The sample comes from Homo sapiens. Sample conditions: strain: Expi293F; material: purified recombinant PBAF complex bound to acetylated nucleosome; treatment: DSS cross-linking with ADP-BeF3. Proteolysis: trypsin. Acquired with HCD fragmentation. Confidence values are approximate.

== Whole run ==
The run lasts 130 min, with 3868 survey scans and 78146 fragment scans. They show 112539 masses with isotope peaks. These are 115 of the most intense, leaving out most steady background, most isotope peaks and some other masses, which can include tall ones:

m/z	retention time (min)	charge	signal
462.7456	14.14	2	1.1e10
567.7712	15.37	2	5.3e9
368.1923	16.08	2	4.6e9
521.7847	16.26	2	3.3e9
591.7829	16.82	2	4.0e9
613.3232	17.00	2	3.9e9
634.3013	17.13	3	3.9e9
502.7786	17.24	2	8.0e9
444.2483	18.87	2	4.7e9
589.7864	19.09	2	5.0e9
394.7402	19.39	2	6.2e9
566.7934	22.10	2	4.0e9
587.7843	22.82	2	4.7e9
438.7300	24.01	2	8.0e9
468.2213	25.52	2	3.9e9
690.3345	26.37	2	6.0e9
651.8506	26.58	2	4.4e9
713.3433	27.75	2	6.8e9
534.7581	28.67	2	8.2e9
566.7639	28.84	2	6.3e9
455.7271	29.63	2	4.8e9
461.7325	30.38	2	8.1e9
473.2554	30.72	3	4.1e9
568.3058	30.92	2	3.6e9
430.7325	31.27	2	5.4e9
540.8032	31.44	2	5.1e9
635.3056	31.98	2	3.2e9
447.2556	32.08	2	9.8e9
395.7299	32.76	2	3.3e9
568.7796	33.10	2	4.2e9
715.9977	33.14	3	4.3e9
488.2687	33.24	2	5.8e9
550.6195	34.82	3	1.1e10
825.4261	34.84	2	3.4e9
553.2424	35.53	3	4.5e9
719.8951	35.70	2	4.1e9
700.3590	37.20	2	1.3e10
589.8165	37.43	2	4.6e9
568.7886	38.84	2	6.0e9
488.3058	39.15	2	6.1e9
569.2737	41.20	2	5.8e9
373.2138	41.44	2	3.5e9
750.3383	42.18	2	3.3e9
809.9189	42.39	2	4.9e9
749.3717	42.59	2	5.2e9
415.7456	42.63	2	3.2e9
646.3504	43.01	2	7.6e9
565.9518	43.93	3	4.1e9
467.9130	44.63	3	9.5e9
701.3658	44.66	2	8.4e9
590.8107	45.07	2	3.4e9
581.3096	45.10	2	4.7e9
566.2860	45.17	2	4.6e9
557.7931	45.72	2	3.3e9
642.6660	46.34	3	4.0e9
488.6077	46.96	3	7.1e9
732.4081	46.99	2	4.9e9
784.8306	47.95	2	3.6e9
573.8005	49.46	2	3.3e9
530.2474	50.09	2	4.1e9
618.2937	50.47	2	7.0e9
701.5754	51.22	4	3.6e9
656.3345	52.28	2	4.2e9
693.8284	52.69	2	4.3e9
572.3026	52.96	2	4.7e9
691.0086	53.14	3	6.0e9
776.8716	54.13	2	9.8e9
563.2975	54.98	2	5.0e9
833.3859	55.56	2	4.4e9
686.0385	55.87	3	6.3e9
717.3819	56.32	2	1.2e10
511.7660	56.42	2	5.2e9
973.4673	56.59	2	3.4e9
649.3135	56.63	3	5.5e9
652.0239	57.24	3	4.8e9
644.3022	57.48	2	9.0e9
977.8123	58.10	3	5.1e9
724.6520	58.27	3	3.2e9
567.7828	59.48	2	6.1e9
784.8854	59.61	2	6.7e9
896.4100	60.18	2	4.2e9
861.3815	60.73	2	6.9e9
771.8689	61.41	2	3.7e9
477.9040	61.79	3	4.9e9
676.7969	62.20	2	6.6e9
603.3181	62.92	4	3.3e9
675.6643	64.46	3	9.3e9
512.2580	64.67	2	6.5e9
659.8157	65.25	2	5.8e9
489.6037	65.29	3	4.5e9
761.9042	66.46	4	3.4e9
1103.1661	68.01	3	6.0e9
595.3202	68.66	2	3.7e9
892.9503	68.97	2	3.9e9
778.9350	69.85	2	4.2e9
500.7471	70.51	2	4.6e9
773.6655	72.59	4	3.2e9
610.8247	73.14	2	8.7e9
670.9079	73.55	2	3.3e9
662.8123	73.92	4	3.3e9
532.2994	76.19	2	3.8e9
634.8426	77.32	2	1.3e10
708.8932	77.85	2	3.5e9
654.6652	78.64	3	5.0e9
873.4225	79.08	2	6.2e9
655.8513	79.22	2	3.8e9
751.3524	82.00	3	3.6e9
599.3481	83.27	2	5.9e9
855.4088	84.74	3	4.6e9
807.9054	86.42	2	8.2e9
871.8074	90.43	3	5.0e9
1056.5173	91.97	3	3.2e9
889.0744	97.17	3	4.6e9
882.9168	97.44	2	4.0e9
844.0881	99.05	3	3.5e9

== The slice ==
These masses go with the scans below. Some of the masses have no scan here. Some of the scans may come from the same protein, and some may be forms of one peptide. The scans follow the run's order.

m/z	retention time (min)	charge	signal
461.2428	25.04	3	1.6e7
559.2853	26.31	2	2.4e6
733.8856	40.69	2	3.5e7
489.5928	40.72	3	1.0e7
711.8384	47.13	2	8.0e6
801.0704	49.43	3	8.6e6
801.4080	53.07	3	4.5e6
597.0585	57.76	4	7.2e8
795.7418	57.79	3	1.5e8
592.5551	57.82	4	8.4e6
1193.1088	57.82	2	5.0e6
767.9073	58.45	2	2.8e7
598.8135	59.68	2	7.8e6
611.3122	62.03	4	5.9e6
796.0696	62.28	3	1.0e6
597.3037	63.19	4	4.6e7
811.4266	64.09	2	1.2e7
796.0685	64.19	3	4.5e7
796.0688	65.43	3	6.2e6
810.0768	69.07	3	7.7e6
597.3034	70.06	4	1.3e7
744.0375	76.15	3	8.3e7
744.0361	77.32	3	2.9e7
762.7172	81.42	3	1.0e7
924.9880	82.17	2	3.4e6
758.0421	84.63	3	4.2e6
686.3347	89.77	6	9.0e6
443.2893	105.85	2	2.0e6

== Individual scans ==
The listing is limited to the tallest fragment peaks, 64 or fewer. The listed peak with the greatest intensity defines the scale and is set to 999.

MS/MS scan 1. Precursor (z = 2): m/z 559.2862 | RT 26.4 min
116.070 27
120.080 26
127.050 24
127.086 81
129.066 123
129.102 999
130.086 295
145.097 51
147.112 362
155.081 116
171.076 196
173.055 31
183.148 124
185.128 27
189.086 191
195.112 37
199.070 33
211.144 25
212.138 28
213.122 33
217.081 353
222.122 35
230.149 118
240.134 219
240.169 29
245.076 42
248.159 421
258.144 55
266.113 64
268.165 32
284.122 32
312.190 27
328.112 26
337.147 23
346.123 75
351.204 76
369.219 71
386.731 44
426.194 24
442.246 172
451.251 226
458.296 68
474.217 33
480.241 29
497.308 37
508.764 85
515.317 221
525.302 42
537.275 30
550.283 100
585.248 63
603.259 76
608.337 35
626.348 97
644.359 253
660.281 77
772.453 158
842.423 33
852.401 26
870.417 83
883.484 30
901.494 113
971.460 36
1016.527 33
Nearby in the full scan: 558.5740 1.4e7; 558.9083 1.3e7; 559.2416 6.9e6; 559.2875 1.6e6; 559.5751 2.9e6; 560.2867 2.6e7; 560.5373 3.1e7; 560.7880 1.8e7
Peak assignments: 129.102 is y1-H2O+, 248.159 is y2+, 147.112 is y1+, 217.081 is b2+, 130.086 is y1-NH3+, 644.359 is y6+, 451.251 is y8++, 515.317 is y5+, 240.134 is internal-EK-H2O, 189.086 is a2+, 442.246 is y8-H2O++, 772.453 is y7+, 183.148 is internal-PI-CO, 230.149 is y2-H2O+, 155.081 is internal-GP, 901.494 is y8+, 550.283 is precursor-H2O++, 626.348 is y6-H2O+, 508.764 is y9++, 870.417 is b8+, 127.086 is internal-GP-CO, 660.281 is b6+, 603.259 is b5+, 346.123 is b3+, 458.296 is y4+, 266.113 is internal-EGP-H2O, 585.248 is b5-H2O+, 258.144 is internal-EK, 386.731 is y7++, 245.076 is internal-DE, 497.308 is y5-H2O+, 971.460 is b9+, 199.070 is b2-H2O+, 1016.527 is y9+, 474.217 is b4+, 842.423 is a8+, 268.165 is internal-GPI, 284.122 is internal-EGP, 883.484 is y8-H2O+, 312.190 is internal-PIT, 852.401 is b8-H2O+, 328.112 is b3-H2O+, 211.144 is internal-PI
Call: TDEKEGPITK
Match probability: 99%
Other candidates: none found

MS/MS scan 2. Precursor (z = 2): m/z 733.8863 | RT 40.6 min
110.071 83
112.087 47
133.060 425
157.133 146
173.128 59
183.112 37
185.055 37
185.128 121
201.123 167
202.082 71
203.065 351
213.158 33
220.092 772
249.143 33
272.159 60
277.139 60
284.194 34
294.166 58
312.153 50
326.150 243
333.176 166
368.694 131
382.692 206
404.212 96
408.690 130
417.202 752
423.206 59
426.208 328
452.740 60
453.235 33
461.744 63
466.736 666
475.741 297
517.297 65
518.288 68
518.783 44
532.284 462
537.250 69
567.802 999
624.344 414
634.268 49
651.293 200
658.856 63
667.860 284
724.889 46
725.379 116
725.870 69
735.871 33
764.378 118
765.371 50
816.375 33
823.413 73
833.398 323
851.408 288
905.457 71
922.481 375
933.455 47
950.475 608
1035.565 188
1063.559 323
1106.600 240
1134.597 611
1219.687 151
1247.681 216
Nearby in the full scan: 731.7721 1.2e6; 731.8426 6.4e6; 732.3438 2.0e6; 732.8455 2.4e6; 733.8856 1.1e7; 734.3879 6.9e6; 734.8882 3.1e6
Peak assignments: 567.802 is b10++, 220.092 is y2+, 417.202 is b7-H2O++, 466.736 is b8-H2O++, 1134.597 is b10+, 950.475 is b8+, 532.284 is b9++, 133.060 is y1+, 624.344 is b11++, 922.481 is a8+, 203.065 is y2-NH3+, 426.208 is b7++, 833.398 is b7-H2O+, 1063.559 is b9+, 475.741 is b8++, 851.408 is b7+, 667.860 is b12++, 1106.600 is a10+, 1247.681 is b11+, 382.692 is b6++, 651.293 is b5+, 1035.565 is a9+, 201.123 is internal-LS, 333.176 is y3+, 1219.687 is a11+, 157.133 is internal-LA-CO, 185.128 is internal-LA, 764.378 is b6+, 725.379 is precursor-NH3++, 404.212 is y4+, 110.071 is H immonium, 823.413 is a7+, 202.082 is y2-H2O+, 537.250 is b4+, 517.297 is y5+, 658.856 is b12-H2O++, 277.139 is b2-NH3+, 272.159 is internal-AIS, 423.206 is b3+, 173.128 is internal-LS-CO, 294.166 is b2+, 634.268 is b5-NH3+, 112.087 is R-NH3 immonium, 933.455 is b8-NH3+, 183.112 is internal-LS-H2O, 284.194 is internal-VLA, 213.158 is internal-VL
Call: RHENNLSVLAISN
Match probability: 99%
Other candidates: none found

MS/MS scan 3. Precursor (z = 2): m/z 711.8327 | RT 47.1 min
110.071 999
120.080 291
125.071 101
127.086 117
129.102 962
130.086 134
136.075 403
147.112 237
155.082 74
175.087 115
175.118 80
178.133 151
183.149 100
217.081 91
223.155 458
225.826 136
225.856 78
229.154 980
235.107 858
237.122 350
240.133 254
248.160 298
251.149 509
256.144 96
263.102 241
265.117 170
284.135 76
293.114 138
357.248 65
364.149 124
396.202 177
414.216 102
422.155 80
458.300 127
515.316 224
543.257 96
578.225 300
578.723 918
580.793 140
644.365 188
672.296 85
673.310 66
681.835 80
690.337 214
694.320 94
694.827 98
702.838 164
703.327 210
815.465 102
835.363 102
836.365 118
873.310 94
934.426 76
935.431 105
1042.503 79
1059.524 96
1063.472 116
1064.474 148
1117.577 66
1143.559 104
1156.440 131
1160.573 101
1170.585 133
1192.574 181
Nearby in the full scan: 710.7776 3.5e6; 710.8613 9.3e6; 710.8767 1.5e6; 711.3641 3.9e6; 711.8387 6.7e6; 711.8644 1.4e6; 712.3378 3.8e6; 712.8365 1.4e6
Relative to scan 1, this peptide measures about 305.09 Da heavier. Shared peaks include that scan's y1+, y2+, y4+, y5+ and y6+.
Peak assignments: 129.102 is y1-H2O+, 235.107 is a2+, 248.160 is y2+, 120.080 is F immonium, 263.102 is b2+, 147.112 is y1+, 515.316 is y5+, 703.327 is precursor-NH3++, 644.365 is y6+, 702.838 is precursor-H2O++, 580.793 is y10++, 130.086 is y1-NH3+, 458.300 is y4+, 364.149 is b3+, 1143.559 is y10-NH3+, 815.465 is y7+, 1160.573 is y10+, 1059.524 is y9+, 1042.503 is y9-NH3+
Call: DFTDEK(carb)EGPITK
Match probability: 90%
Other candidates: none found

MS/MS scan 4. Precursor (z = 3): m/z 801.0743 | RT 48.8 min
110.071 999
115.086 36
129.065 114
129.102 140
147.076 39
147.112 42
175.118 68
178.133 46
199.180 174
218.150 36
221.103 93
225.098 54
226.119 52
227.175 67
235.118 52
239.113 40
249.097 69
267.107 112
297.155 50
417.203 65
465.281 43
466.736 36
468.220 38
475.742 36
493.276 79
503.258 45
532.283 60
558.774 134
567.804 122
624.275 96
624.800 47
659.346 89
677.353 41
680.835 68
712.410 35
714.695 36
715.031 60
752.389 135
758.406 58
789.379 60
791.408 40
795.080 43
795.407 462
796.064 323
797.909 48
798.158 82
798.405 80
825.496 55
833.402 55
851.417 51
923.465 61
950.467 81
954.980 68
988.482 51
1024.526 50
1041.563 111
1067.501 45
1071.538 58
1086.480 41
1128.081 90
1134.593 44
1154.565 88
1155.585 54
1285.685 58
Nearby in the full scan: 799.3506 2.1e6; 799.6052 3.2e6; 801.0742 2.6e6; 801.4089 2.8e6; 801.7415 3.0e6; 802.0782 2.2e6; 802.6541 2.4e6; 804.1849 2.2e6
Compared with scan 2, the neutral mass is about 934.44 Da heavier. The peaks in common include that scan's b7+, b8+, b8++, b9++, b10+ and b10++. Moved by the same mass: that scan's y1+ to 1067.501 (y10+ here).
Peak assignments: 110.071 is H immonium, 795.407 is precursor-NH3+++, 129.102 is y1-H2O+, 567.804 is b10++, 267.107 is internal-HE, 659.346 is b12-NH3++, 950.467 is b8+, 798.405 is b14++, 249.097 is internal-HE-H2O, 417.203 is b7-H2O++, 532.283 is b9++, 833.402 is b7-H2O+, 851.417 is b7+, 1067.501 is y10+, 1134.593 is b10+, 795.080 is precursor-H2O+++, 147.112 is y1+, 239.113 is internal-HE-CO, 468.220 is y9-H2O++, 475.742 is b8++, 466.736 is b8-H2O++, 218.150 is y2+
Call: RHENNLSVLAISNM(ox)EASSTLAK
Match probability: 90%
Other candidates: none found

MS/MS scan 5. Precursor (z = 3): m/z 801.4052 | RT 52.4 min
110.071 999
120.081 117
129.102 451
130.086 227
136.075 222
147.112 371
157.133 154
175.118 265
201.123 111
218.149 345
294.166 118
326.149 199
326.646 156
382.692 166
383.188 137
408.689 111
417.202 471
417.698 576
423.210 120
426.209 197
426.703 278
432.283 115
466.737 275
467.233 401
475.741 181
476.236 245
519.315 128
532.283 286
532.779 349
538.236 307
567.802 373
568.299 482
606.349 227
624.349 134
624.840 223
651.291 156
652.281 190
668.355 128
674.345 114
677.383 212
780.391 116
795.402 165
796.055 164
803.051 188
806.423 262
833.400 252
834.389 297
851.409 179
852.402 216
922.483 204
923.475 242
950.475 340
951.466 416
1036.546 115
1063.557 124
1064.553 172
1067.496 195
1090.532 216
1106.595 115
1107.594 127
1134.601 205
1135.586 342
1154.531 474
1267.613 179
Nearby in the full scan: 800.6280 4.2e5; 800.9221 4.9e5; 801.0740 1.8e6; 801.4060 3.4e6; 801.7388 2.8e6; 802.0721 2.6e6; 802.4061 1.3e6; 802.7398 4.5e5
Compared with scan 4, the neutral mass is about 0.99 Da heavier. Shared peaks include scan 4's y1+, y2+ and y10+. Shifted by that mass, divided by the ion's charge: scan 4's b7+ to 852.402, b8+ to 951.466, b8++ to 476.236, b9++ to 532.779, b10+ to 1135.586.
Peak assignments: 110.071 is H immonium, 417.698 is b7-H2O++, 568.299 is b10++, 1154.531 is y11+, 129.102 is y1-H2O+, 951.466 is b8+, 467.233 is b8-H2O++, 147.112 is y1+, 532.779 is b9++, 218.149 is y2+, 1135.586 is b10+, 538.236 is b4+, 834.389 is b7-H2O+, 426.703 is b7++, 806.423 is y8+, 476.236 is b8++, 923.475 is a8+, 130.086 is y1-NH3+, 606.349 is y6+, 624.840 is b11++, 1090.532 is y11-CH4SO+, 852.402 is b7+, 677.383 is y7+, 1067.496 is y10+, 652.281 is b5+, 1267.613 is y12+, 1064.553 is b9+, 795.402 is precursor-H2O+++, 326.646 is b5++, 383.188 is b6++, 519.315 is y5+, 668.355 is b12++, 1107.594 is a10+, 423.210 is b3+, 294.166 is b2+, 432.283 is y4+, 201.123 is y2-NH3+
Call: RHEN(deam)NLSVLAISNM(ox)EASSTLAK
Match probability: 80%
Other candidates: RHENN(deam)LSVLAISNM(ox)EASSTLAK, probability 10%

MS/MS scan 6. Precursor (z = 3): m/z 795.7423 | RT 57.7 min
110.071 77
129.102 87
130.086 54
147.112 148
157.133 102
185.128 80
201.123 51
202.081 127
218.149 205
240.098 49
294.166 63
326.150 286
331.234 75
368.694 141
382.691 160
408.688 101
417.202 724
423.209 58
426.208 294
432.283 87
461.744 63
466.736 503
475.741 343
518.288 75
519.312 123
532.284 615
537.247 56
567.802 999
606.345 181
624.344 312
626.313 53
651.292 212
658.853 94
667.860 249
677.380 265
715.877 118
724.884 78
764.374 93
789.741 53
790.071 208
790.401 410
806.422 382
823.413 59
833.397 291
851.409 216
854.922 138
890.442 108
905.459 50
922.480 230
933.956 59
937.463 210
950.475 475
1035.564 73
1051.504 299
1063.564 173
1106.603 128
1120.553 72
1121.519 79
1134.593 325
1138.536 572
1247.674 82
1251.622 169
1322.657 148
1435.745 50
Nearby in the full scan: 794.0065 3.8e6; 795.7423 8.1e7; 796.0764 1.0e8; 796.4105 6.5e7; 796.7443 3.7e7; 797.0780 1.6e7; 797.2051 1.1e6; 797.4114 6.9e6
Against scan 4, the neutral mass is about 16.00 Da lighter. Recurring here: that scan's b7+, b8+, b8++, b9++, b10+, b10++, y1+ and y2+. Shifted by that mass, divided by the ion's charge: that scan's b14++ to 790.401, y10+ to 1051.504.
Peak assignments: 567.802 is b10++, 417.202 is b7-H2O++, 532.284 is b9++, 1138.536 is y11+, 466.736 is b8-H2O++, 950.475 is b8+, 790.401 is b14++, 806.422 is y8+, 475.741 is b8++, 1134.593 is b10+, 624.344 is b11++, 1051.504 is y10+, 426.208 is b7++, 833.397 is b7-H2O+, 326.150 is b5++, 677.380 is y7+, 667.860 is b12++, 922.480 is a8+, 851.409 is b7+, 651.292 is b5+, 937.463 is y9+, 790.071 is precursor-NH3+++, 218.149 is y2+, 606.345 is y6+, 1063.564 is b9+, 1251.622 is y12+, 382.691 is b6++, 1322.657 is y13+, 147.112 is y1+, 854.922 is b15++, 1106.603 is a10+, 202.081 is internal-SN, 519.312 is y5+, 715.877 is b13-H2O++, 890.442 is b16++, 157.133 is internal-LA-CO, 658.853 is b12-H2O++, 764.374 is b6+, 129.102 is y1-H2O+, 432.283 is y4+, 1247.674 is b11+, 185.128 is internal-LA, 1121.519 is y11-NH3+, 724.884 is b13++, 110.071 is H immonium, 331.234 is y3+, 1035.564 is a9+, 294.166 is b2+, 933.956 is b17++, 823.413 is a7+, 423.209 is b3+, 537.247 is b4+, 130.086 is y1-NH3+, 626.313 is y12++, 789.741 is precursor-H2O+++, 201.123 is y2-NH3+, 1435.745 is y14+
Call: RHENNLSVLAISNMEASSTLAK
Match probability: 99%
Other candidates: none found

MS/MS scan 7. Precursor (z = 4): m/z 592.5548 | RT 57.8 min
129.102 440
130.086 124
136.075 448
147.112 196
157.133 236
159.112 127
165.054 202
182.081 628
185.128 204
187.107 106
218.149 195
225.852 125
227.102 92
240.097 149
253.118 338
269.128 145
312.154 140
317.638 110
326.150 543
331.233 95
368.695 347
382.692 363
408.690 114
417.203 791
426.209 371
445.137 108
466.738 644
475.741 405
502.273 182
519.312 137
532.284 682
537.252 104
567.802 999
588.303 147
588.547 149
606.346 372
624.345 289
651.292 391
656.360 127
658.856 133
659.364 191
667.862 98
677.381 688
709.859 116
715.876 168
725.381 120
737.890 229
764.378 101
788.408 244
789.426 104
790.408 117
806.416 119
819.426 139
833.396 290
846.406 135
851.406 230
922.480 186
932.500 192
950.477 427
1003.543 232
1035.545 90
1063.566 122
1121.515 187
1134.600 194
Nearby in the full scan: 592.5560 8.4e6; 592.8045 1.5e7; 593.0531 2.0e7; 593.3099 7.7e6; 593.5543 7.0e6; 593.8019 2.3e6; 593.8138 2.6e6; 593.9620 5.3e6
Peak assignments: none made
Call: unidentified

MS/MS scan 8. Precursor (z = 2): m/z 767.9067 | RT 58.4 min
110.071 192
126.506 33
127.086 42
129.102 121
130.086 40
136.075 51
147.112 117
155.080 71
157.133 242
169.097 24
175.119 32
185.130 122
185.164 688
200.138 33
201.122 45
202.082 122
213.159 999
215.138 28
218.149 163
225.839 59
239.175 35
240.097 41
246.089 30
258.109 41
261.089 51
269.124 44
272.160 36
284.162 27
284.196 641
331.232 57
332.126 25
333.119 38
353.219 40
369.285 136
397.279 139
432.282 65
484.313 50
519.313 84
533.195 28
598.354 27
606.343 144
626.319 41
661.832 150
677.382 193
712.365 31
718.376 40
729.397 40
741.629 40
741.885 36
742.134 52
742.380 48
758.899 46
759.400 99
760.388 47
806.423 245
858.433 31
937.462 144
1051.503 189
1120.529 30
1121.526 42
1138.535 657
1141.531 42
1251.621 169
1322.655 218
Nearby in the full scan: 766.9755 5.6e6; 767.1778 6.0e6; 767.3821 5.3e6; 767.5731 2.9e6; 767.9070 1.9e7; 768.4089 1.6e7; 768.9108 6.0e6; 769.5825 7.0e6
Relative to scan 6, this peptide measures about 850.41 Da lighter. Shared peaks include scan 6's y7+, y8+, y9+, y10+, y11+, y12+, y12++ and y13+. Moved by the same mass: that scan's b9+ to 213.159 (b2+ here), b11+ to 397.279 (b4+ here).
Peak assignments: 213.159 is b2+, 185.164 is a2+, 1138.535 is y11+, 284.196 is b3+, 806.423 is y8+, 1322.655 is y13+, 677.382 is y7+, 1051.503 is y10+, 1251.621 is y12+, 218.149 is y2+, 661.832 is y13++, 937.462 is y9+, 606.343 is y6+, 397.279 is b4+, 369.285 is a4+, 202.082 is internal-SN, 129.102 is y1-H2O+, 147.112 is y1+, 759.400 is precursor-NH3++, 519.313 is y5+, 432.282 is y4+, 331.232 is y3+, 261.089 is internal-ME, 484.313 is b5+, 758.899 is precursor-H2O++, 201.122 is y2-NH3+, 1121.526 is y11-H2O+ M+1, 626.319 is y12++, 130.086 is y1-NH3+, 729.397 is b7+, 718.376 is y14++, 333.119 is internal-SNM, 272.160 is internal-AIS, 200.138 is y2-H2O+, 858.433 is b8+, 712.365 is b7-NH3+, 1120.529 is y11-H2O+, 246.089 is internal-NM, 215.138 is internal-TL, 598.354 is b6+, 332.126 is internal-MEA
Call: VLAISNMEASSTLAK
Match probability: 99%
Other candidates: none found

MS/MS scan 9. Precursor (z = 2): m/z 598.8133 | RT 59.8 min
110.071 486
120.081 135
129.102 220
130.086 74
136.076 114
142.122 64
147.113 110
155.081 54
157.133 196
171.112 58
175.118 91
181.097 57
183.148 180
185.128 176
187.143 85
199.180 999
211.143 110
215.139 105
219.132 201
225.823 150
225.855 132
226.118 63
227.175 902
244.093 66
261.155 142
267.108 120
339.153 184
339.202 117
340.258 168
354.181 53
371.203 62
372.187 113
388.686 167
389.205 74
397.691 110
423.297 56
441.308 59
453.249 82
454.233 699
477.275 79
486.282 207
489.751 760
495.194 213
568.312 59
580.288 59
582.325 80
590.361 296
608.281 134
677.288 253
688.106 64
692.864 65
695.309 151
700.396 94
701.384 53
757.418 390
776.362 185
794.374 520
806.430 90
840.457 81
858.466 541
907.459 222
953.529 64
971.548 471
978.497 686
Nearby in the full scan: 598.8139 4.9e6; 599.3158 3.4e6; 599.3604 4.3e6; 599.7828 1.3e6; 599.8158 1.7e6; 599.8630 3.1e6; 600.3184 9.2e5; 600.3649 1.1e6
Peak assignments: 489.751 is b9++, 454.233 is b8++, 978.497 is b9+, 794.374 is b7+, 110.071 is H immonium, 907.459 is b8+, 495.194 is b4+, 219.132 is y2+, 776.362 is b7-H2O+, 339.153 is b6-H2O++, 388.686 is b7-H2O++, 695.309 is b6+, 608.281 is b5+, 267.108 is b2+, 397.691 is b7++
Call: HENNLSVLAIS
Match probability: 99%
Other candidates: none found

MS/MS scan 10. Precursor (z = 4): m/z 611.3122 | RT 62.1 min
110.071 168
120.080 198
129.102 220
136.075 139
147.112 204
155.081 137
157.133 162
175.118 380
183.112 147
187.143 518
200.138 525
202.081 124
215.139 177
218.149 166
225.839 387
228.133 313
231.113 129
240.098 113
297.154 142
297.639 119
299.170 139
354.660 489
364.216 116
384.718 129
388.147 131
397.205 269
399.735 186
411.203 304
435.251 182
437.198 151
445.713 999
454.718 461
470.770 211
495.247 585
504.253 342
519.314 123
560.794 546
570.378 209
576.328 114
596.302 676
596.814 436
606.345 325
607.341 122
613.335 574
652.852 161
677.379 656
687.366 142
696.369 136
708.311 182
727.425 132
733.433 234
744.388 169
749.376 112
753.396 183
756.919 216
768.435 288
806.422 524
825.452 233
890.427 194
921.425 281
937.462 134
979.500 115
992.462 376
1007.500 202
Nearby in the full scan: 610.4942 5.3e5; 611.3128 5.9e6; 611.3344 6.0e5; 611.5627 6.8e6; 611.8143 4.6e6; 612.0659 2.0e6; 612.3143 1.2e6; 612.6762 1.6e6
Against scan 6, the neutral mass is about 57.01 Da heavier. The peaks in common include scan 6's y1+, y2+, y5+, y6+, y7+, y8+ and y9+. Moved by the same mass, divided by the ion's charge: that scan's b5+ to 708.311, b5++ to 354.660, b6++ to 411.203, b7++ to 454.718, b8+ to 1007.500.
Peak assignments: 445.713 is b7-H2O++, 677.379 is y7+, 495.247 is b8-H2O++, 560.794 is b9++, 200.138 is y2-H2O+, 806.422 is y8+, 187.143 is internal-TL-CO, 354.660 is b5++, 454.718 is b7++, 504.253 is b8++, 606.345 is y6+, 228.133 is internal-NL, 411.203 is b6++, 129.102 is y1-H2O+, 147.112 is y1+, 1007.500 is b8+, 890.427 is b7-H2O+, 753.396 is b13++, 708.311 is b5+, 215.139 is internal-TL, 744.388 is b13-H2O++, 110.071 is H immonium, 218.149 is y2+, 652.852 is b11++, 687.366 is b12-H2O++, 696.369 is b12++, 937.462 is y9+, 202.081 is internal-SN, 519.314 is y5+, 297.639 is b4++, 979.500 is a8+
Call: RH(cam)ENNLSVLAISNMEASSTLAK
Match probability: 50%
Other candidates: RHE(cam)NNLSVLAISNMEASSTLAK, probability 15%; (cam)-RHENNLSVLAISNMEASSTLAK, probability 5%; another sequence or form, probability 30%

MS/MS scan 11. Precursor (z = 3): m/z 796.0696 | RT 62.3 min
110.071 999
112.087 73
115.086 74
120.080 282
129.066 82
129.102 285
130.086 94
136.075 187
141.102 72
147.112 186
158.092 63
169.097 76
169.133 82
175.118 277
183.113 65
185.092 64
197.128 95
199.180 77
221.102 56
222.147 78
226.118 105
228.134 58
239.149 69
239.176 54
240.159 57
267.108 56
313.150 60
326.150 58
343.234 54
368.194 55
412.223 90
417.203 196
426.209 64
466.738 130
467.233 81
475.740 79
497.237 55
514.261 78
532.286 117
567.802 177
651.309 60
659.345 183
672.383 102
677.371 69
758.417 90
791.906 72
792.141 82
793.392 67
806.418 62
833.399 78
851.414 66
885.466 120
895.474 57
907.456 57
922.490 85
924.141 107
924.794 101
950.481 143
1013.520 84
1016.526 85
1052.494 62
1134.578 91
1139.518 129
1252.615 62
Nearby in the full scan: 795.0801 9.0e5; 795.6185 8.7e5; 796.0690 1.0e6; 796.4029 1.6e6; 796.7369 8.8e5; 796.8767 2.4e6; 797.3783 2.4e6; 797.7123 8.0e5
Relative to scan 6, this peptide measures about 0.98 Da heavier. Shared peaks include scan 6's b7++, b8+, b8++, b9++, b10++, y1+, y7+ and y8+. Moved by the same mass: scan 6's y10+ to 1052.494, y11+ to 1139.518, y12+ to 1252.615.
Peak assignments: 110.071 is H immonium, 129.102 is y1-H2O+, 417.203 is b7-H2O++, 147.112 is y1+, 659.345 is b12-NH3++, 567.802 is b10++, 950.481 is b8+, 466.738 is b8-H2O++, 1139.518 is y11+, 532.286 is b9++, 130.086 is y1-NH3+, 467.233 is b8-NH3++, 475.740 is b8++, 833.399 is b7-H2O+, 112.087 is R-NH3 immonium, 677.371 is y7+, 851.414 is b7+, 426.209 is b7++, 806.418 is y8+, 1252.615 is y12+, 1052.494 is y10+, 326.150 is b5++, 228.134 is internal-NL, 267.108 is internal-HE
Call: RHENNLSVLAISN(deam)MEASSTLAK
Match probability: 85%
Other candidates: another sequence or form, probability 15%

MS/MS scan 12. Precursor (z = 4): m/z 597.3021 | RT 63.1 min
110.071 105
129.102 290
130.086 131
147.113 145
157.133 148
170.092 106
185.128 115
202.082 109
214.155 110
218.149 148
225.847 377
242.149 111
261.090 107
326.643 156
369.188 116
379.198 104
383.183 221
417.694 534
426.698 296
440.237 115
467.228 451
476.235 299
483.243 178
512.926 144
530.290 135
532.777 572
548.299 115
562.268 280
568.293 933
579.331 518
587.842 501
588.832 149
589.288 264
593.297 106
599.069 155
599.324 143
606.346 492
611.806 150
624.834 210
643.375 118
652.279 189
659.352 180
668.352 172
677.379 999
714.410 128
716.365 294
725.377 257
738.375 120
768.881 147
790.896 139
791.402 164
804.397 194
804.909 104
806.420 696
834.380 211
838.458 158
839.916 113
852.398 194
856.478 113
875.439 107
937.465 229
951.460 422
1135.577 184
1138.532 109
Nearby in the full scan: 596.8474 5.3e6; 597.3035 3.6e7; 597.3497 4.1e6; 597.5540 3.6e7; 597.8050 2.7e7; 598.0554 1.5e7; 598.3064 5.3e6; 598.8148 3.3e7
Peak assignments: 677.379 is y7+, 568.293 is b10++, 806.420 is y8+, 532.777 is b9++, 417.694 is b7-H2O++, 606.346 is y6+, 467.228 is b8-H2O++, 951.460 is b8+, 476.235 is b8++, 426.698 is b7++, 716.365 is b13-H2O++, 129.102 is y1-H2O+, 725.377 is b13++, 937.465 is y9+, 383.183 is b6++, 834.380 is b7-H2O+, 624.834 is b11++, 852.398 is b7+, 652.279 is b5+, 1135.577 is b10+, 659.352 is b12-H2O++, 668.352 is b12++, 791.402 is b14++ M+1, 326.643 is b5++, 157.133 is internal-LA-CO, 218.149 is y2+, 147.113 is y1+, 790.896 is b14++, 130.086 is y1-NH3+, 185.128 is internal-LA, 202.082 is internal-SN, 1138.532 is y11+, 261.090 is internal-ME, 110.071 is H immonium, 379.198 is b10+++
Call: RHEN(deam)NLSVLAISNMEASSTLAK
Match probability: 50%
Other candidates: RHENN(deam)LSVLAISNMEASSTLAK, probability 45%

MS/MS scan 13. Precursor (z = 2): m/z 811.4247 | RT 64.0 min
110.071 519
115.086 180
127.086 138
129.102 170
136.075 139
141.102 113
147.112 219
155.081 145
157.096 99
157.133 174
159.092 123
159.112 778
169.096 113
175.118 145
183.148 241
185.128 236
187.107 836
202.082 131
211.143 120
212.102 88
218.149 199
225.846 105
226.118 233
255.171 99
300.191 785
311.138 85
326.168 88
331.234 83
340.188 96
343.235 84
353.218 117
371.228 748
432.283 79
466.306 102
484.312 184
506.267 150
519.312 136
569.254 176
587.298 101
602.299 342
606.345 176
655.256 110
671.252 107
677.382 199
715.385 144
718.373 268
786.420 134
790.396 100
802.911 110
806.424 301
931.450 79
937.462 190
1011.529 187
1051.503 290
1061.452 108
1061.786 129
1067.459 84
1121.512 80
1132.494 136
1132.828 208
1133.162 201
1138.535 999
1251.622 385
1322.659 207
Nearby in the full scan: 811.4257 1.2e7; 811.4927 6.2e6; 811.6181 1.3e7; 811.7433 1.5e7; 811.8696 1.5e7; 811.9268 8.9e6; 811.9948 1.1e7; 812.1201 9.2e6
Relative to scan 8, the neutral mass is about 87.04 Da heavier. Recurring here: that scan's y7+, y8+, y9+, y10+, y11+, y12+, y13+ and y14++. Shifted by that mass: that scan's b2+ to 300.191 (b3+ here), b3+ to 371.228 (b4+ here), b4+ to 484.312 (b5+ here).
Peak assignments: 1138.535 is y11+, 187.107 is b2+, 300.191 is b3+, 159.112 is a2+, 371.228 is b4+, 1251.622 is y12+, 806.424 is y8+, 1051.503 is y10+, 718.373 is y14++, 185.128 is internal-LA, 147.112 is y1+, 1322.659 is y13+, 677.382 is y7+, 218.149 is y2+, 937.462 is y9+, 484.312 is b5+, 606.345 is y6+, 157.133 is internal-LA-CO, 129.102 is y1-H2O+, 519.312 is y5+, 202.082 is internal-SN, 353.218 is b4-H2O+, 169.096 is b2-H2O+, 802.911 is precursor-NH3++, 466.306 is b5-H2O+, 343.235 is a4+, 331.234 is y3+, 1121.512 is y11-NH3+, 432.283 is y4+
Call: SVLAISNMEASSTLAK
Match probability: 99%
Other candidates: none found

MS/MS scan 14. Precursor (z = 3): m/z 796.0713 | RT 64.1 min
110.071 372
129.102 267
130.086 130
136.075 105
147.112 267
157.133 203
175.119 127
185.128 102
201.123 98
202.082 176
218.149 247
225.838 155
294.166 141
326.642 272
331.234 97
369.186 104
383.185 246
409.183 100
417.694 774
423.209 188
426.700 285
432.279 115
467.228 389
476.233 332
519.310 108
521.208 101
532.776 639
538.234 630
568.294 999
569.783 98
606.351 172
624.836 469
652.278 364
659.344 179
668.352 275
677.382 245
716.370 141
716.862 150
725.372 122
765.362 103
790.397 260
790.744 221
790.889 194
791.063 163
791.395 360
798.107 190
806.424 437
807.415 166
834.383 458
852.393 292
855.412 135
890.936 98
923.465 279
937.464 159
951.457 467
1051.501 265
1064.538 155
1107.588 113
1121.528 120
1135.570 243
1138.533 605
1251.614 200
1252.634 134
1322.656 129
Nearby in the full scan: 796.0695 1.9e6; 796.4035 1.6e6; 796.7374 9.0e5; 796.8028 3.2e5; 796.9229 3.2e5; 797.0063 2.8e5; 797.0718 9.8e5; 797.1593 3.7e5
Same precursor as scan 11, but 2 min later. A modification may sit on another residue here, which would move the fragments between the two sites. The peaks in common include scan 11's y1+, y7+ and y8+.
Peak assignments: 568.294 is b10++, 417.694 is b7-H2O++, 532.776 is b9++, 538.234 is b4+, 1138.533 is y11+, 624.836 is b11++, 951.457 is b8+, 834.383 is b7-H2O+, 806.424 is y8+, 467.228 is b8-H2O++, 110.071 is H immonium, 652.278 is b5+, 791.395 is b14++ M+1, 476.233 is b8++, 852.393 is b7+, 426.700 is b7++, 923.465 is a8+, 668.352 is b12++, 326.642 is b5++, 129.102 is y1-H2O+, 147.112 is y1+, 1051.501 is y10+, 790.397 is precursor-NH3+++, 218.149 is y2+, 383.185 is b6++, 677.382 is y7+, 1135.570 is b10+, 157.133 is internal-LA-CO, 1251.614 is y12+, 790.889 is b14++, 423.209 is b3+, 659.344 is b12-H2O++, 202.082 is internal-SN, 606.351 is y6+, 937.464 is y9+, 1064.538 is b9+, 716.862 is b13-NH3++, 716.370 is b13-H2O++, 294.166 is b2+, 855.412 is b15++, 130.086 is y1-NH3+, 1322.656 is y13+, 725.372 is b13++, 432.279 is y4+, 1107.588 is a10+, 519.310 is y5+, 765.362 is b6+, 185.128 is internal-LA, 521.208 is b4-NH3+, 201.123 is y2-NH3+, 890.936 is b16++, 331.234 is y3+
Call: RHEN(deam)NLSVLAISNMEASSTLAK
Match probability: 95%
Other candidates: none found

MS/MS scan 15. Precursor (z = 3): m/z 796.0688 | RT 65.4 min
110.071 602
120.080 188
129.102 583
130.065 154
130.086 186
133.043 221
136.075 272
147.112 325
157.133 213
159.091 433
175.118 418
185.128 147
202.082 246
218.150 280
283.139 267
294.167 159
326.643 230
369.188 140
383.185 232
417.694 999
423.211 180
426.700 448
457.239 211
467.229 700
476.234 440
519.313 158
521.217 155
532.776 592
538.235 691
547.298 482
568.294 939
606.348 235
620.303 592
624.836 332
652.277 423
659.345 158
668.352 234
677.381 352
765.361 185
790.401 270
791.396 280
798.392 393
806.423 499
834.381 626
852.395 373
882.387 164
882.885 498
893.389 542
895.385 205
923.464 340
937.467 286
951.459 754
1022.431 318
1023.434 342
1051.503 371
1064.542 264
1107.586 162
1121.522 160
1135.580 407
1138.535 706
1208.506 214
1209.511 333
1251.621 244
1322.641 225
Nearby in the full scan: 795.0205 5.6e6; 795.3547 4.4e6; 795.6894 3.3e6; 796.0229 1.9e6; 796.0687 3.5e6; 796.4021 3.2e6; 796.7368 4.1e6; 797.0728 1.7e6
Same precursor as scan 11, but 3 min later. A modification may sit on another residue here, which would move the fragments between the two sites. Shared peaks include that scan's y1+, y7+ and y8+.
Peak assignments: 417.694 is b7-H2O++, 568.294 is b10++, 951.459 is b8+, 1138.535 is y11+, 467.229 is b8-H2O++, 538.235 is b4+, 834.381 is b7-H2O+, 110.071 is H immonium, 532.776 is b9++, 129.102 is y1-H2O+, 806.423 is y8+, 426.700 is b7++, 476.234 is b8++, 652.277 is b5+, 1135.580 is b10+, 852.395 is b7+, 1051.503 is y10+, 677.381 is y7+, 923.464 is a8+, 624.836 is b11++, 147.112 is y1+, 937.467 is y9+, 218.150 is y2+, 790.401 is precursor-NH3+++, 1064.542 is b9+, 202.082 is internal-SN, 1251.621 is y12+, 606.348 is y6+, 668.352 is b12++, 383.185 is b6++, 326.643 is b5++, 157.133 is internal-LA-CO, 130.086 is y1-NH3+, 765.361 is b6+, 423.211 is b3+, 1107.586 is a10+, 294.167 is b2+, 519.313 is y5+, 659.345 is b12-H2O++, 185.128 is internal-LA
Call: RHEN(deam)NLSVLAISNMEASSTLAK
Match probability: 90%
Other candidates: RHENN(deam)LSVLAISNMEASSTLAK, probability 10%

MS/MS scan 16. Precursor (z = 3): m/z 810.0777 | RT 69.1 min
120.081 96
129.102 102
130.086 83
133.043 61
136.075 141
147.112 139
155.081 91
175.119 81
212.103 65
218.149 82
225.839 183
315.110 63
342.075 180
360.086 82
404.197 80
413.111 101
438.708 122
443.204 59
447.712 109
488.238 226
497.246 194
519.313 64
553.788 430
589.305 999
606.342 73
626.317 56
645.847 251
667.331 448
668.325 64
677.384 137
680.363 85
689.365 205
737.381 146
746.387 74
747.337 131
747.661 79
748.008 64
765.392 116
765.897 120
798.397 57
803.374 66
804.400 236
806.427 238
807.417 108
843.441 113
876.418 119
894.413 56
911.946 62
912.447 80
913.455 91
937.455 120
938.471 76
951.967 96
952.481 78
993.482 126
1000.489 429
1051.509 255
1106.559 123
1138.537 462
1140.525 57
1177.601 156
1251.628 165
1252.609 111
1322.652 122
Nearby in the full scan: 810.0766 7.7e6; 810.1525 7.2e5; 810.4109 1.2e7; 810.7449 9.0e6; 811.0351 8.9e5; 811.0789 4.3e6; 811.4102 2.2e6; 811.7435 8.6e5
Peak assignments: none made
Call: unidentified

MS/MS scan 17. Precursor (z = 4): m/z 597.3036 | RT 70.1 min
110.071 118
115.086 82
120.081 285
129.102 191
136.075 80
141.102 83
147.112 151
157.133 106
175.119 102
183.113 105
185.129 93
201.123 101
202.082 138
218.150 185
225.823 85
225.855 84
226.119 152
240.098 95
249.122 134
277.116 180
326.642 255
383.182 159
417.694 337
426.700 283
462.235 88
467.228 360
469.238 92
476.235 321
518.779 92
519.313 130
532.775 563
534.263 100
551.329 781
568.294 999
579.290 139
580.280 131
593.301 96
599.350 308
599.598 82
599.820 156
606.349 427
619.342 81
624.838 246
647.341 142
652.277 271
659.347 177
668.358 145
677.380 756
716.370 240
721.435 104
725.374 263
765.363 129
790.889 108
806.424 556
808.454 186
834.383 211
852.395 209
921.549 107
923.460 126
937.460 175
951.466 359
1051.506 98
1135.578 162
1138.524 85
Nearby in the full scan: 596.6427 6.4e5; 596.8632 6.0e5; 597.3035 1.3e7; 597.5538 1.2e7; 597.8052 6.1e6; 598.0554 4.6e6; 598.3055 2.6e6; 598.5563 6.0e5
The same neutral mass as scan 15, at another charge, but 5 min later. A modification may sit on another residue here, which would move the fragments between the two sites. The peaks in common include that scan's y2+, y5+, y6+, y7+, y8+, y9+, y10+ and y11+.
Peak assignments: 568.294 is b10++, 677.380 is y7+, 532.775 is b9++, 806.424 is y8+, 606.349 is y6+, 467.228 is b8-H2O++, 951.466 is b8+, 417.694 is b7-H2O++, 476.235 is b8++, 426.700 is b7++, 652.277 is b5+, 725.374 is b13++, 326.642 is b5++, 624.838 is b11++, 716.370 is b13-H2O++, 834.383 is b7-H2O+, 852.395 is b7+, 129.102 is y1-H2O+, 218.150 is y2+, 659.347 is b12-H2O++, 937.460 is y9+, 1135.578 is b10+, 383.182 is b6++, 147.112 is y1+, 668.358 is b12++, 202.082 is internal-SN, 519.313 is y5+, 765.363 is b6+, 923.460 is a8+, 110.071 is H immonium, 790.889 is b14++, 157.133 is internal-LA-CO, 201.123 is y2-NH3+, 1051.506 is y10+, 185.129 is internal-LA, 469.238 is y9++, 1138.524 is y11+
Call: RHENN(deam)LSVLAISNMEASSTLAK
Match probability: 50%
Other candidates: RHEN(deam)NLSVLAISNMEASSTLAK, probability 45%

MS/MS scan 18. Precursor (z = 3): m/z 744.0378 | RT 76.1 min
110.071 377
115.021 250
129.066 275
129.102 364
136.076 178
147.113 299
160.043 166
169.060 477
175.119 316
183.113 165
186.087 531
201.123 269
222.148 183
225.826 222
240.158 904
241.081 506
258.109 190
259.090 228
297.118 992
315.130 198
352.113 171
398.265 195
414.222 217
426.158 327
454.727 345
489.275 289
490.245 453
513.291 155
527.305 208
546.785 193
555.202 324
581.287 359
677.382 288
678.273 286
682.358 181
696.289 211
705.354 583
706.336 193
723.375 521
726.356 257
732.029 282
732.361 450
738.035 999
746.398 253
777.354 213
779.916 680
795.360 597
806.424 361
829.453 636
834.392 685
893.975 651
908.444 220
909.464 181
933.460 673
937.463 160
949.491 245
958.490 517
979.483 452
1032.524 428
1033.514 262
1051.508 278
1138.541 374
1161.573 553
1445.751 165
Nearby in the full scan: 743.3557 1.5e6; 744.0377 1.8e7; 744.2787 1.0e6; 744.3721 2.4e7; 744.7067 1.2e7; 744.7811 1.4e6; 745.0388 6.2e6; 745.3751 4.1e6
Against scan 15, this peptide measures about 156.09 Da lighter. Shared peaks include that scan's y1+, y7+, y8+, y9+, y10+ and y11+. Moved by the same mass, divided by the ion's charge: that scan's b7+ to 696.289 (b6+ here), b8+ to 795.360 (b7+ here), b9+ to 908.444 (b8+ here), b9++ to 454.727 (b8++ here), b10+ to 979.483 (b9+ here).
Peak assignments: 738.035 is precursor-H2O+++, 795.360 is b7+, 490.245 is b9++, 979.483 is b9+, 110.071 is H immonium, 1138.541 is y11+, 129.102 is y1-H2O+, 806.424 is y8+, 454.727 is b8++, 147.113 is y1+, 677.382 is y7+, 1051.508 is y10+, 201.123 is y2-NH3+, 908.444 is b8+, 696.289 is b6+, 546.785 is b10++, 937.463 is y9+
Call: HEN(deam)NLSVLAISNMEASSTLAK
Match probability: 50%
Other candidates: HENN(deam)LSVLAISNMEASSTLAK, probability 40%

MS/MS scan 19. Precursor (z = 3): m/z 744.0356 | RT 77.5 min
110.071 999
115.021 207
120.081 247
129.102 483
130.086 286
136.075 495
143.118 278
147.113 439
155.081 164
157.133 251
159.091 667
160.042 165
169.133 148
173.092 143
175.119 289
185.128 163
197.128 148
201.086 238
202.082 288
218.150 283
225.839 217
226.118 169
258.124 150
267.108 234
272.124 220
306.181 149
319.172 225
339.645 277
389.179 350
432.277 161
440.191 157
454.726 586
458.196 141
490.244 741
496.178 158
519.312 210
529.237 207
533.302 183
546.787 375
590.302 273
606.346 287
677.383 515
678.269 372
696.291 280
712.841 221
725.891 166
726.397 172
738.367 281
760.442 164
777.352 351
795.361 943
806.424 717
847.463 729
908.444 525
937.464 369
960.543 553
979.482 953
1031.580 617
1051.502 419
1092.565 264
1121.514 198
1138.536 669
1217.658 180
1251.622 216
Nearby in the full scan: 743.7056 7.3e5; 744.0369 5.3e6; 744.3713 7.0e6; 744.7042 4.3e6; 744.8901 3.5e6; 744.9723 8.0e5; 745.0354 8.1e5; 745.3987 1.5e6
Compared with scan 15, this peptide measures about 156.10 Da lighter. Recurring here: scan 15's y5+, y6+, y7+, y8+, y9+, y10+, y11+ and y12+. Shifted by that mass: scan 15's b3+ to 267.108 (b2+ here), b5+ to 496.178 (b4+ here), b7+ to 696.291 (b6+ here), b8+ to 795.361 (b7+ here), b9+ to 908.444 (b8+ here).
Peak assignments: 110.071 is H immonium, 979.482 is b9+, 795.361 is b7+, 490.244 is b9++, 806.424 is y8+, 1138.536 is y11+, 454.726 is b8++, 908.444 is b8+, 677.383 is y7+, 129.102 is y1-H2O+, 147.113 is y1+, 1051.502 is y10+, 546.787 is b10++, 937.464 is y9+, 389.179 is b7-H2O++, 202.082 is internal-SN, 606.346 is y6+, 130.086 is y1-NH3+, 218.150 is y2+, 738.367 is precursor-NH3+++, 696.291 is b6+, 339.645 is b6-H2O++, 590.302 is b11++, 1092.565 is b10+, 157.133 is internal-LA-CO, 201.086 is internal-EA, 267.108 is b2+, 712.841 is b13++, 1251.622 is y12+, 519.312 is y5+, 1121.514 is y11-NH3+, 185.128 is internal-LA, 432.277 is y4+, 496.178 is b4+, 173.092 is internal-EA-CO
Call: HENN(deam)LSVLAISNMEASSTLAK
Match probability: 50%
Other candidates: HEN(deam)NLSVLAISNMEASSTLAK, probability 45%

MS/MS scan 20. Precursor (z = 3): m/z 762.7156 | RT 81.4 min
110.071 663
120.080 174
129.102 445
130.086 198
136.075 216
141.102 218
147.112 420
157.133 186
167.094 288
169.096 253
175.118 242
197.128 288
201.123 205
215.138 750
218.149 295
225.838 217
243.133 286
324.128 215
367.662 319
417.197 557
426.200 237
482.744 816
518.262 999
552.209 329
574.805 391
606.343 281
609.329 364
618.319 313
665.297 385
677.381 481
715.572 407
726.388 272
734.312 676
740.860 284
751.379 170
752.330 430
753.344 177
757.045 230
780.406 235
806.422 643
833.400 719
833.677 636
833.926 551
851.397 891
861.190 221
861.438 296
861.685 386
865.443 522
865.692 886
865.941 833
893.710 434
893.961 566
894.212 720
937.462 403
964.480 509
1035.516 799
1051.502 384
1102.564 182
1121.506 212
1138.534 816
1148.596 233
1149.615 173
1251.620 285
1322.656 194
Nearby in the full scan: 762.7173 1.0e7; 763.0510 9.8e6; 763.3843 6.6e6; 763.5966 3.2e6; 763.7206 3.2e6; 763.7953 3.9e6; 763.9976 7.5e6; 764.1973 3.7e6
Compared with scan 6, this peptide measures about 99.08 Da lighter. Shared peaks include scan 6's y6+, y7+, y8+, y9+, y10+, y11+, y12+ and y13+. Moved by the same mass: that scan's b3+ to 324.128 (b2+ here), b5+ to 552.209 (b4+ here), b6+ to 665.297 (b5+ here), b7+ to 752.330 (b6+ here), b8+ to 851.397 (b7+ here).
Peak assignments: 518.262 is b9++, 851.397 is b7+, 1138.534 is y11+, 482.744 is b8++, 1035.516 is b9+, 215.138 is internal-TL, 734.312 is b6-H2O+, 110.071 is H immonium, 806.422 is y8+, 417.197 is b7-H2O++, 964.480 is b8+, 677.381 is y7+, 129.102 is y1-H2O+, 752.330 is b6+, 147.112 is y1+, 937.462 is y9+, 574.805 is b10++, 665.297 is b5+, 1051.502 is y10+, 552.209 is b4+, 367.662 is b6-H2O++, 618.319 is b11++, 218.149 is y2+, 167.094 is a1+, 197.128 is internal-TL-H2O, 1251.620 is y12+, 740.860 is b13++, 606.343 is y6+, 426.200 is b7++, 1148.596 is b10+, 757.045 is precursor-NH3+++, 324.128 is b2+, 1121.506 is y11-NH3+, 201.123 is y2-NH3+, 130.086 is y1-NH3+, 1322.656 is y13+
Call: H(cam)ENNLSVLAISNMEASSTLAK
Match probability: 50%
Other candidates: HE(cam)NNLSVLAISNMEASSTLAK, probability 15%; (cam)-HENNLSVLAISNMEASSTLAK, probability 5%; another sequence or form, probability 30%

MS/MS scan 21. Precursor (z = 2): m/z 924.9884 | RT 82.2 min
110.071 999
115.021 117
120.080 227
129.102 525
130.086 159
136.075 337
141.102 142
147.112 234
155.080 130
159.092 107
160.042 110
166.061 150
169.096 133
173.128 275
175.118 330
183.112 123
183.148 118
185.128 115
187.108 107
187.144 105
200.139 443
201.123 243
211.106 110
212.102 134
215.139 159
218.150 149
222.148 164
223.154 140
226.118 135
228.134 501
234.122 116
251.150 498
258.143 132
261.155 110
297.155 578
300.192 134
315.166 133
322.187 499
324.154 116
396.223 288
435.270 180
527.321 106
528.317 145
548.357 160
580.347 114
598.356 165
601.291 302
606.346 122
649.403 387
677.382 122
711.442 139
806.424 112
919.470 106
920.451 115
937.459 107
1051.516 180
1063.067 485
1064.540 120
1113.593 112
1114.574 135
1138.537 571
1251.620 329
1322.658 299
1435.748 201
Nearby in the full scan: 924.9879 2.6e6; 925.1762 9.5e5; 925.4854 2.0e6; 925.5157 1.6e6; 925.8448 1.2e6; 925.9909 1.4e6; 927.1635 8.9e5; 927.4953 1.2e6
Against scan 13, the neutral mass is about 227.13 Da heavier. Recurring here: scan 13's y6+, y7+, y8+, y9+, y10+, y11+, y12+ and y13+. Shifted by that mass: scan 13's b3+ to 527.321 (b5+ here), b4+ to 598.356 (b6+ here), b5+ to 711.442 (b7+ here).
Peak assignments: 297.155 is b3-H2O+, 1138.537 is y11+, 129.102 is y1-H2O+, 228.134 is b2+, 200.139 is a2+, 1251.620 is y12+, 1322.658 is y13+, 396.223 is b4-H2O+, 201.123 is y2-NH3+, 147.112 is y1+, 1435.748 is y14+, 1051.516 is y10+, 598.356 is b6+, 130.086 is y1-NH3+, 218.150 is y2+, 711.442 is b7+, 300.192 is internal-LSV, 315.166 is b3+, 677.382 is y7+, 606.346 is y6+, 580.347 is b6-H2O+, 806.424 is y8+, 211.106 is b2-NH3+, 937.459 is y9+, 527.321 is b5+
Call: NLSVLAISNMEASSTLAK
Match probability: 99%
Other candidates: none found

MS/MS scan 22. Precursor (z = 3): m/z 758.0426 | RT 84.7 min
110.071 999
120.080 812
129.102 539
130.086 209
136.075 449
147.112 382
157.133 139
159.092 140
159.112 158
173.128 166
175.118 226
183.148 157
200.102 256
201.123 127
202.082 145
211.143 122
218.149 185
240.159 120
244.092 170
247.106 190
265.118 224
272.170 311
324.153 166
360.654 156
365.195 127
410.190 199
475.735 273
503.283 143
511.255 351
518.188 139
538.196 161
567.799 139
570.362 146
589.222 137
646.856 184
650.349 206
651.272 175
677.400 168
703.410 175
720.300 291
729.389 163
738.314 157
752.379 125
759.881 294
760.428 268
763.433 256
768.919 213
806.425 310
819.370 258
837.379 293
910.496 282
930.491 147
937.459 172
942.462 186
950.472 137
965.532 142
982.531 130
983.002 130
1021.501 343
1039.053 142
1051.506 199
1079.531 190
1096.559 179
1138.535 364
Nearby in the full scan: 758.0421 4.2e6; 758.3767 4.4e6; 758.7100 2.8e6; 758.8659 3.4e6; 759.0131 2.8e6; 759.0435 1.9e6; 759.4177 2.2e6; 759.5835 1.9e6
Against scan 6, the neutral mass is about 113.10 Da lighter. Shared peaks include that scan's y1+, y2+, y8+, y9+, y10+ and y11+. Shifted by that mass: scan 6's b5+ to 538.196 (b4+ here), b6+ to 651.272 (b5+ here), b7+ to 738.314 (b6+ here), b8+ to 837.379 (b7+ here), b9+ to 950.472 (b8+ here).
Peak assignments: 110.071 is H immonium, 129.102 is y1-H2O+, 147.112 is y1+, 1138.535 is y11+, 511.255 is b9++, 1021.501 is b9+, 806.425 is y8+, 837.379 is b7+, 720.300 is b6-H2O+, 475.735 is b8++, 819.370 is b7-H2O+, 130.086 is y1-NH3+, 410.190 is b7-H2O++, 1051.506 is y10+, 218.149 is y2+, 651.272 is b5+, 937.459 is y9+, 244.092 is internal-EN, 538.196 is b4+, 738.314 is b6+, 360.654 is b6-H2O++, 202.082 is internal-SN, 567.799 is b10++, 950.472 is b8+, 201.123 is y2-NH3+, 752.379 is precursor-NH3+++
Call: (carb)-HENNLSVLAISNMEASSTLAK
Match probability: 70%
Other candidates: another sequence or form, probability 30%

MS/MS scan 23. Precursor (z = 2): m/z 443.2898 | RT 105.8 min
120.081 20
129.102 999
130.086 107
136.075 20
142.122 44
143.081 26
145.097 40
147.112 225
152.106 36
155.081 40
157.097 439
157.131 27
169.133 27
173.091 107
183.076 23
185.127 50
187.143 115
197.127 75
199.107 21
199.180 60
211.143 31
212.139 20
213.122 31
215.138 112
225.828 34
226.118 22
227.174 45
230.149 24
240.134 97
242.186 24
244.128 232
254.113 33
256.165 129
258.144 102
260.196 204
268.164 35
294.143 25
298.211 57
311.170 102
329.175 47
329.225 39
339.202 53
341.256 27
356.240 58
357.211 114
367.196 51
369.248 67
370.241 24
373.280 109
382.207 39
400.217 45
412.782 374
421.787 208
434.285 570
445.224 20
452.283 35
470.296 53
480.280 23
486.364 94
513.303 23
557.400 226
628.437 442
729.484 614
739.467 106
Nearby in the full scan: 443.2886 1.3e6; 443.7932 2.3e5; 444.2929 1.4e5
Peak assignments: 129.102 is a1+, 729.484 is y7+, 434.285 is precursor-H2O++, 628.437 is y6+, 157.097 is b1+, 244.128 is internal-TAA, 557.400 is y5+, 147.112 is y1+, 260.196 is y2+, 256.165 is internal-AAL, 357.211 is internal-TAAL, 373.280 is y3+, 173.091 is internal-TA, 130.086 is y1-NH3+, 739.467 is b7+, 258.144 is b2+, 311.170 is b3-H2O+, 240.134 is b2-H2O+, 486.364 is y4+, 369.248 is internal-AALI, 199.180 is internal-LI-CO, 356.240 is y7-H2O++, 298.211 is internal-ALI, 185.127 is internal-AL, 400.217 is b4+, 227.174 is internal-LI, 155.081 is internal-TA-H2O, 145.097 is internal-TA-CO, 382.207 is b4-H2O+, 143.081 is internal-AA, 230.149 is a2+, 242.186 is y2-H2O+, 513.303 is b5+, 226.118 is internal-TAA-H2O
Call: (carb)-LTAALILK
Match probability: 85%
Other candidates: another sequence or form, probability 15%

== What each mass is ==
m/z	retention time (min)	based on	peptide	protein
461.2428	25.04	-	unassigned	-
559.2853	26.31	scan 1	TDEKEGPITK	ARID2
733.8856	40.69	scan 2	RHENNLSVLAISN	ARID2
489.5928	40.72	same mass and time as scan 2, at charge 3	RHENNLSVLAISN	ARID2
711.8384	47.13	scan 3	DFTDEK(carb)EGPITK	ARID2
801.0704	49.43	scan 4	RHENNLSVLAISNM(ox)EASSTLAK	ARID2
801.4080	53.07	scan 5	RHEN(deam)NLSVLAISNM(ox)EASSTLAK (site uncertain)	ARID2
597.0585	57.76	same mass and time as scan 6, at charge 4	RHENNLSVLAISNMEASSTLAK	ARID2
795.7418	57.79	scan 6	RHENNLSVLAISNMEASSTLAK	ARID2
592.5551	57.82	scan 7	unassigned	-
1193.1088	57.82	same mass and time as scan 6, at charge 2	RHENNLSVLAISNMEASSTLAK	ARID2
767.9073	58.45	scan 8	VLAISNMEASSTLAK	ARID2
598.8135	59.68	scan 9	HENNLSVLAIS	ARID2
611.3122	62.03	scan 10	RH(cam)ENNLSVLAISNMEASSTLAK (uncertain)	ARID2, if the peptide is right
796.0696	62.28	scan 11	RHENNLSVLAISN(deam)MEASSTLAK	ARID2
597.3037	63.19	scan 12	RHEN(deam)NLSVLAISNMEASSTLAK (site uncertain)	ARID2
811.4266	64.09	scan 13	SVLAISNMEASSTLAK	ARID2
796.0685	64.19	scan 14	RHEN(deam)NLSVLAISNMEASSTLAK	ARID2
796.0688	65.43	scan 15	RHEN(deam)NLSVLAISNMEASSTLAK (site uncertain)	ARID2
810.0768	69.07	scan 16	unassigned	-
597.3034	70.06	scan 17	RHENN(deam)LSVLAISNMEASSTLAK (site uncertain)	ARID2
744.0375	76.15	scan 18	HEN(deam)NLSVLAISNMEASSTLAK (site uncertain)	ARID2
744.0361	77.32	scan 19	HENN(deam)LSVLAISNMEASSTLAK (site uncertain)	ARID2
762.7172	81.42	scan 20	H(cam)ENNLSVLAISNMEASSTLAK (uncertain)	ARID2, if the peptide is right
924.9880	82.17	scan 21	NLSVLAISNMEASSTLAK	ARID2
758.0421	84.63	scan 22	(carb)-HENNLSVLAISNMEASSTLAK (uncertain)	ARID2, if the peptide is right
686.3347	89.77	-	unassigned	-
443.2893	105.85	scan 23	(carb)-LTAALILK	ARID2

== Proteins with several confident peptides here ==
- Scans 1, 2, 3, 4, 5, 6, 8, 9, 11, 12, 13, 14, 15, 17, 18, 19, 21 and 23: 10 peptides of AT-rich interactive domain-containing protein 2 (ARID2, Q68CP9). These scans cover residues 1755-1766, 1770-1777 and 1792-1813 of its 1835 residues. Scans 10, 20 and 22 may belong here too.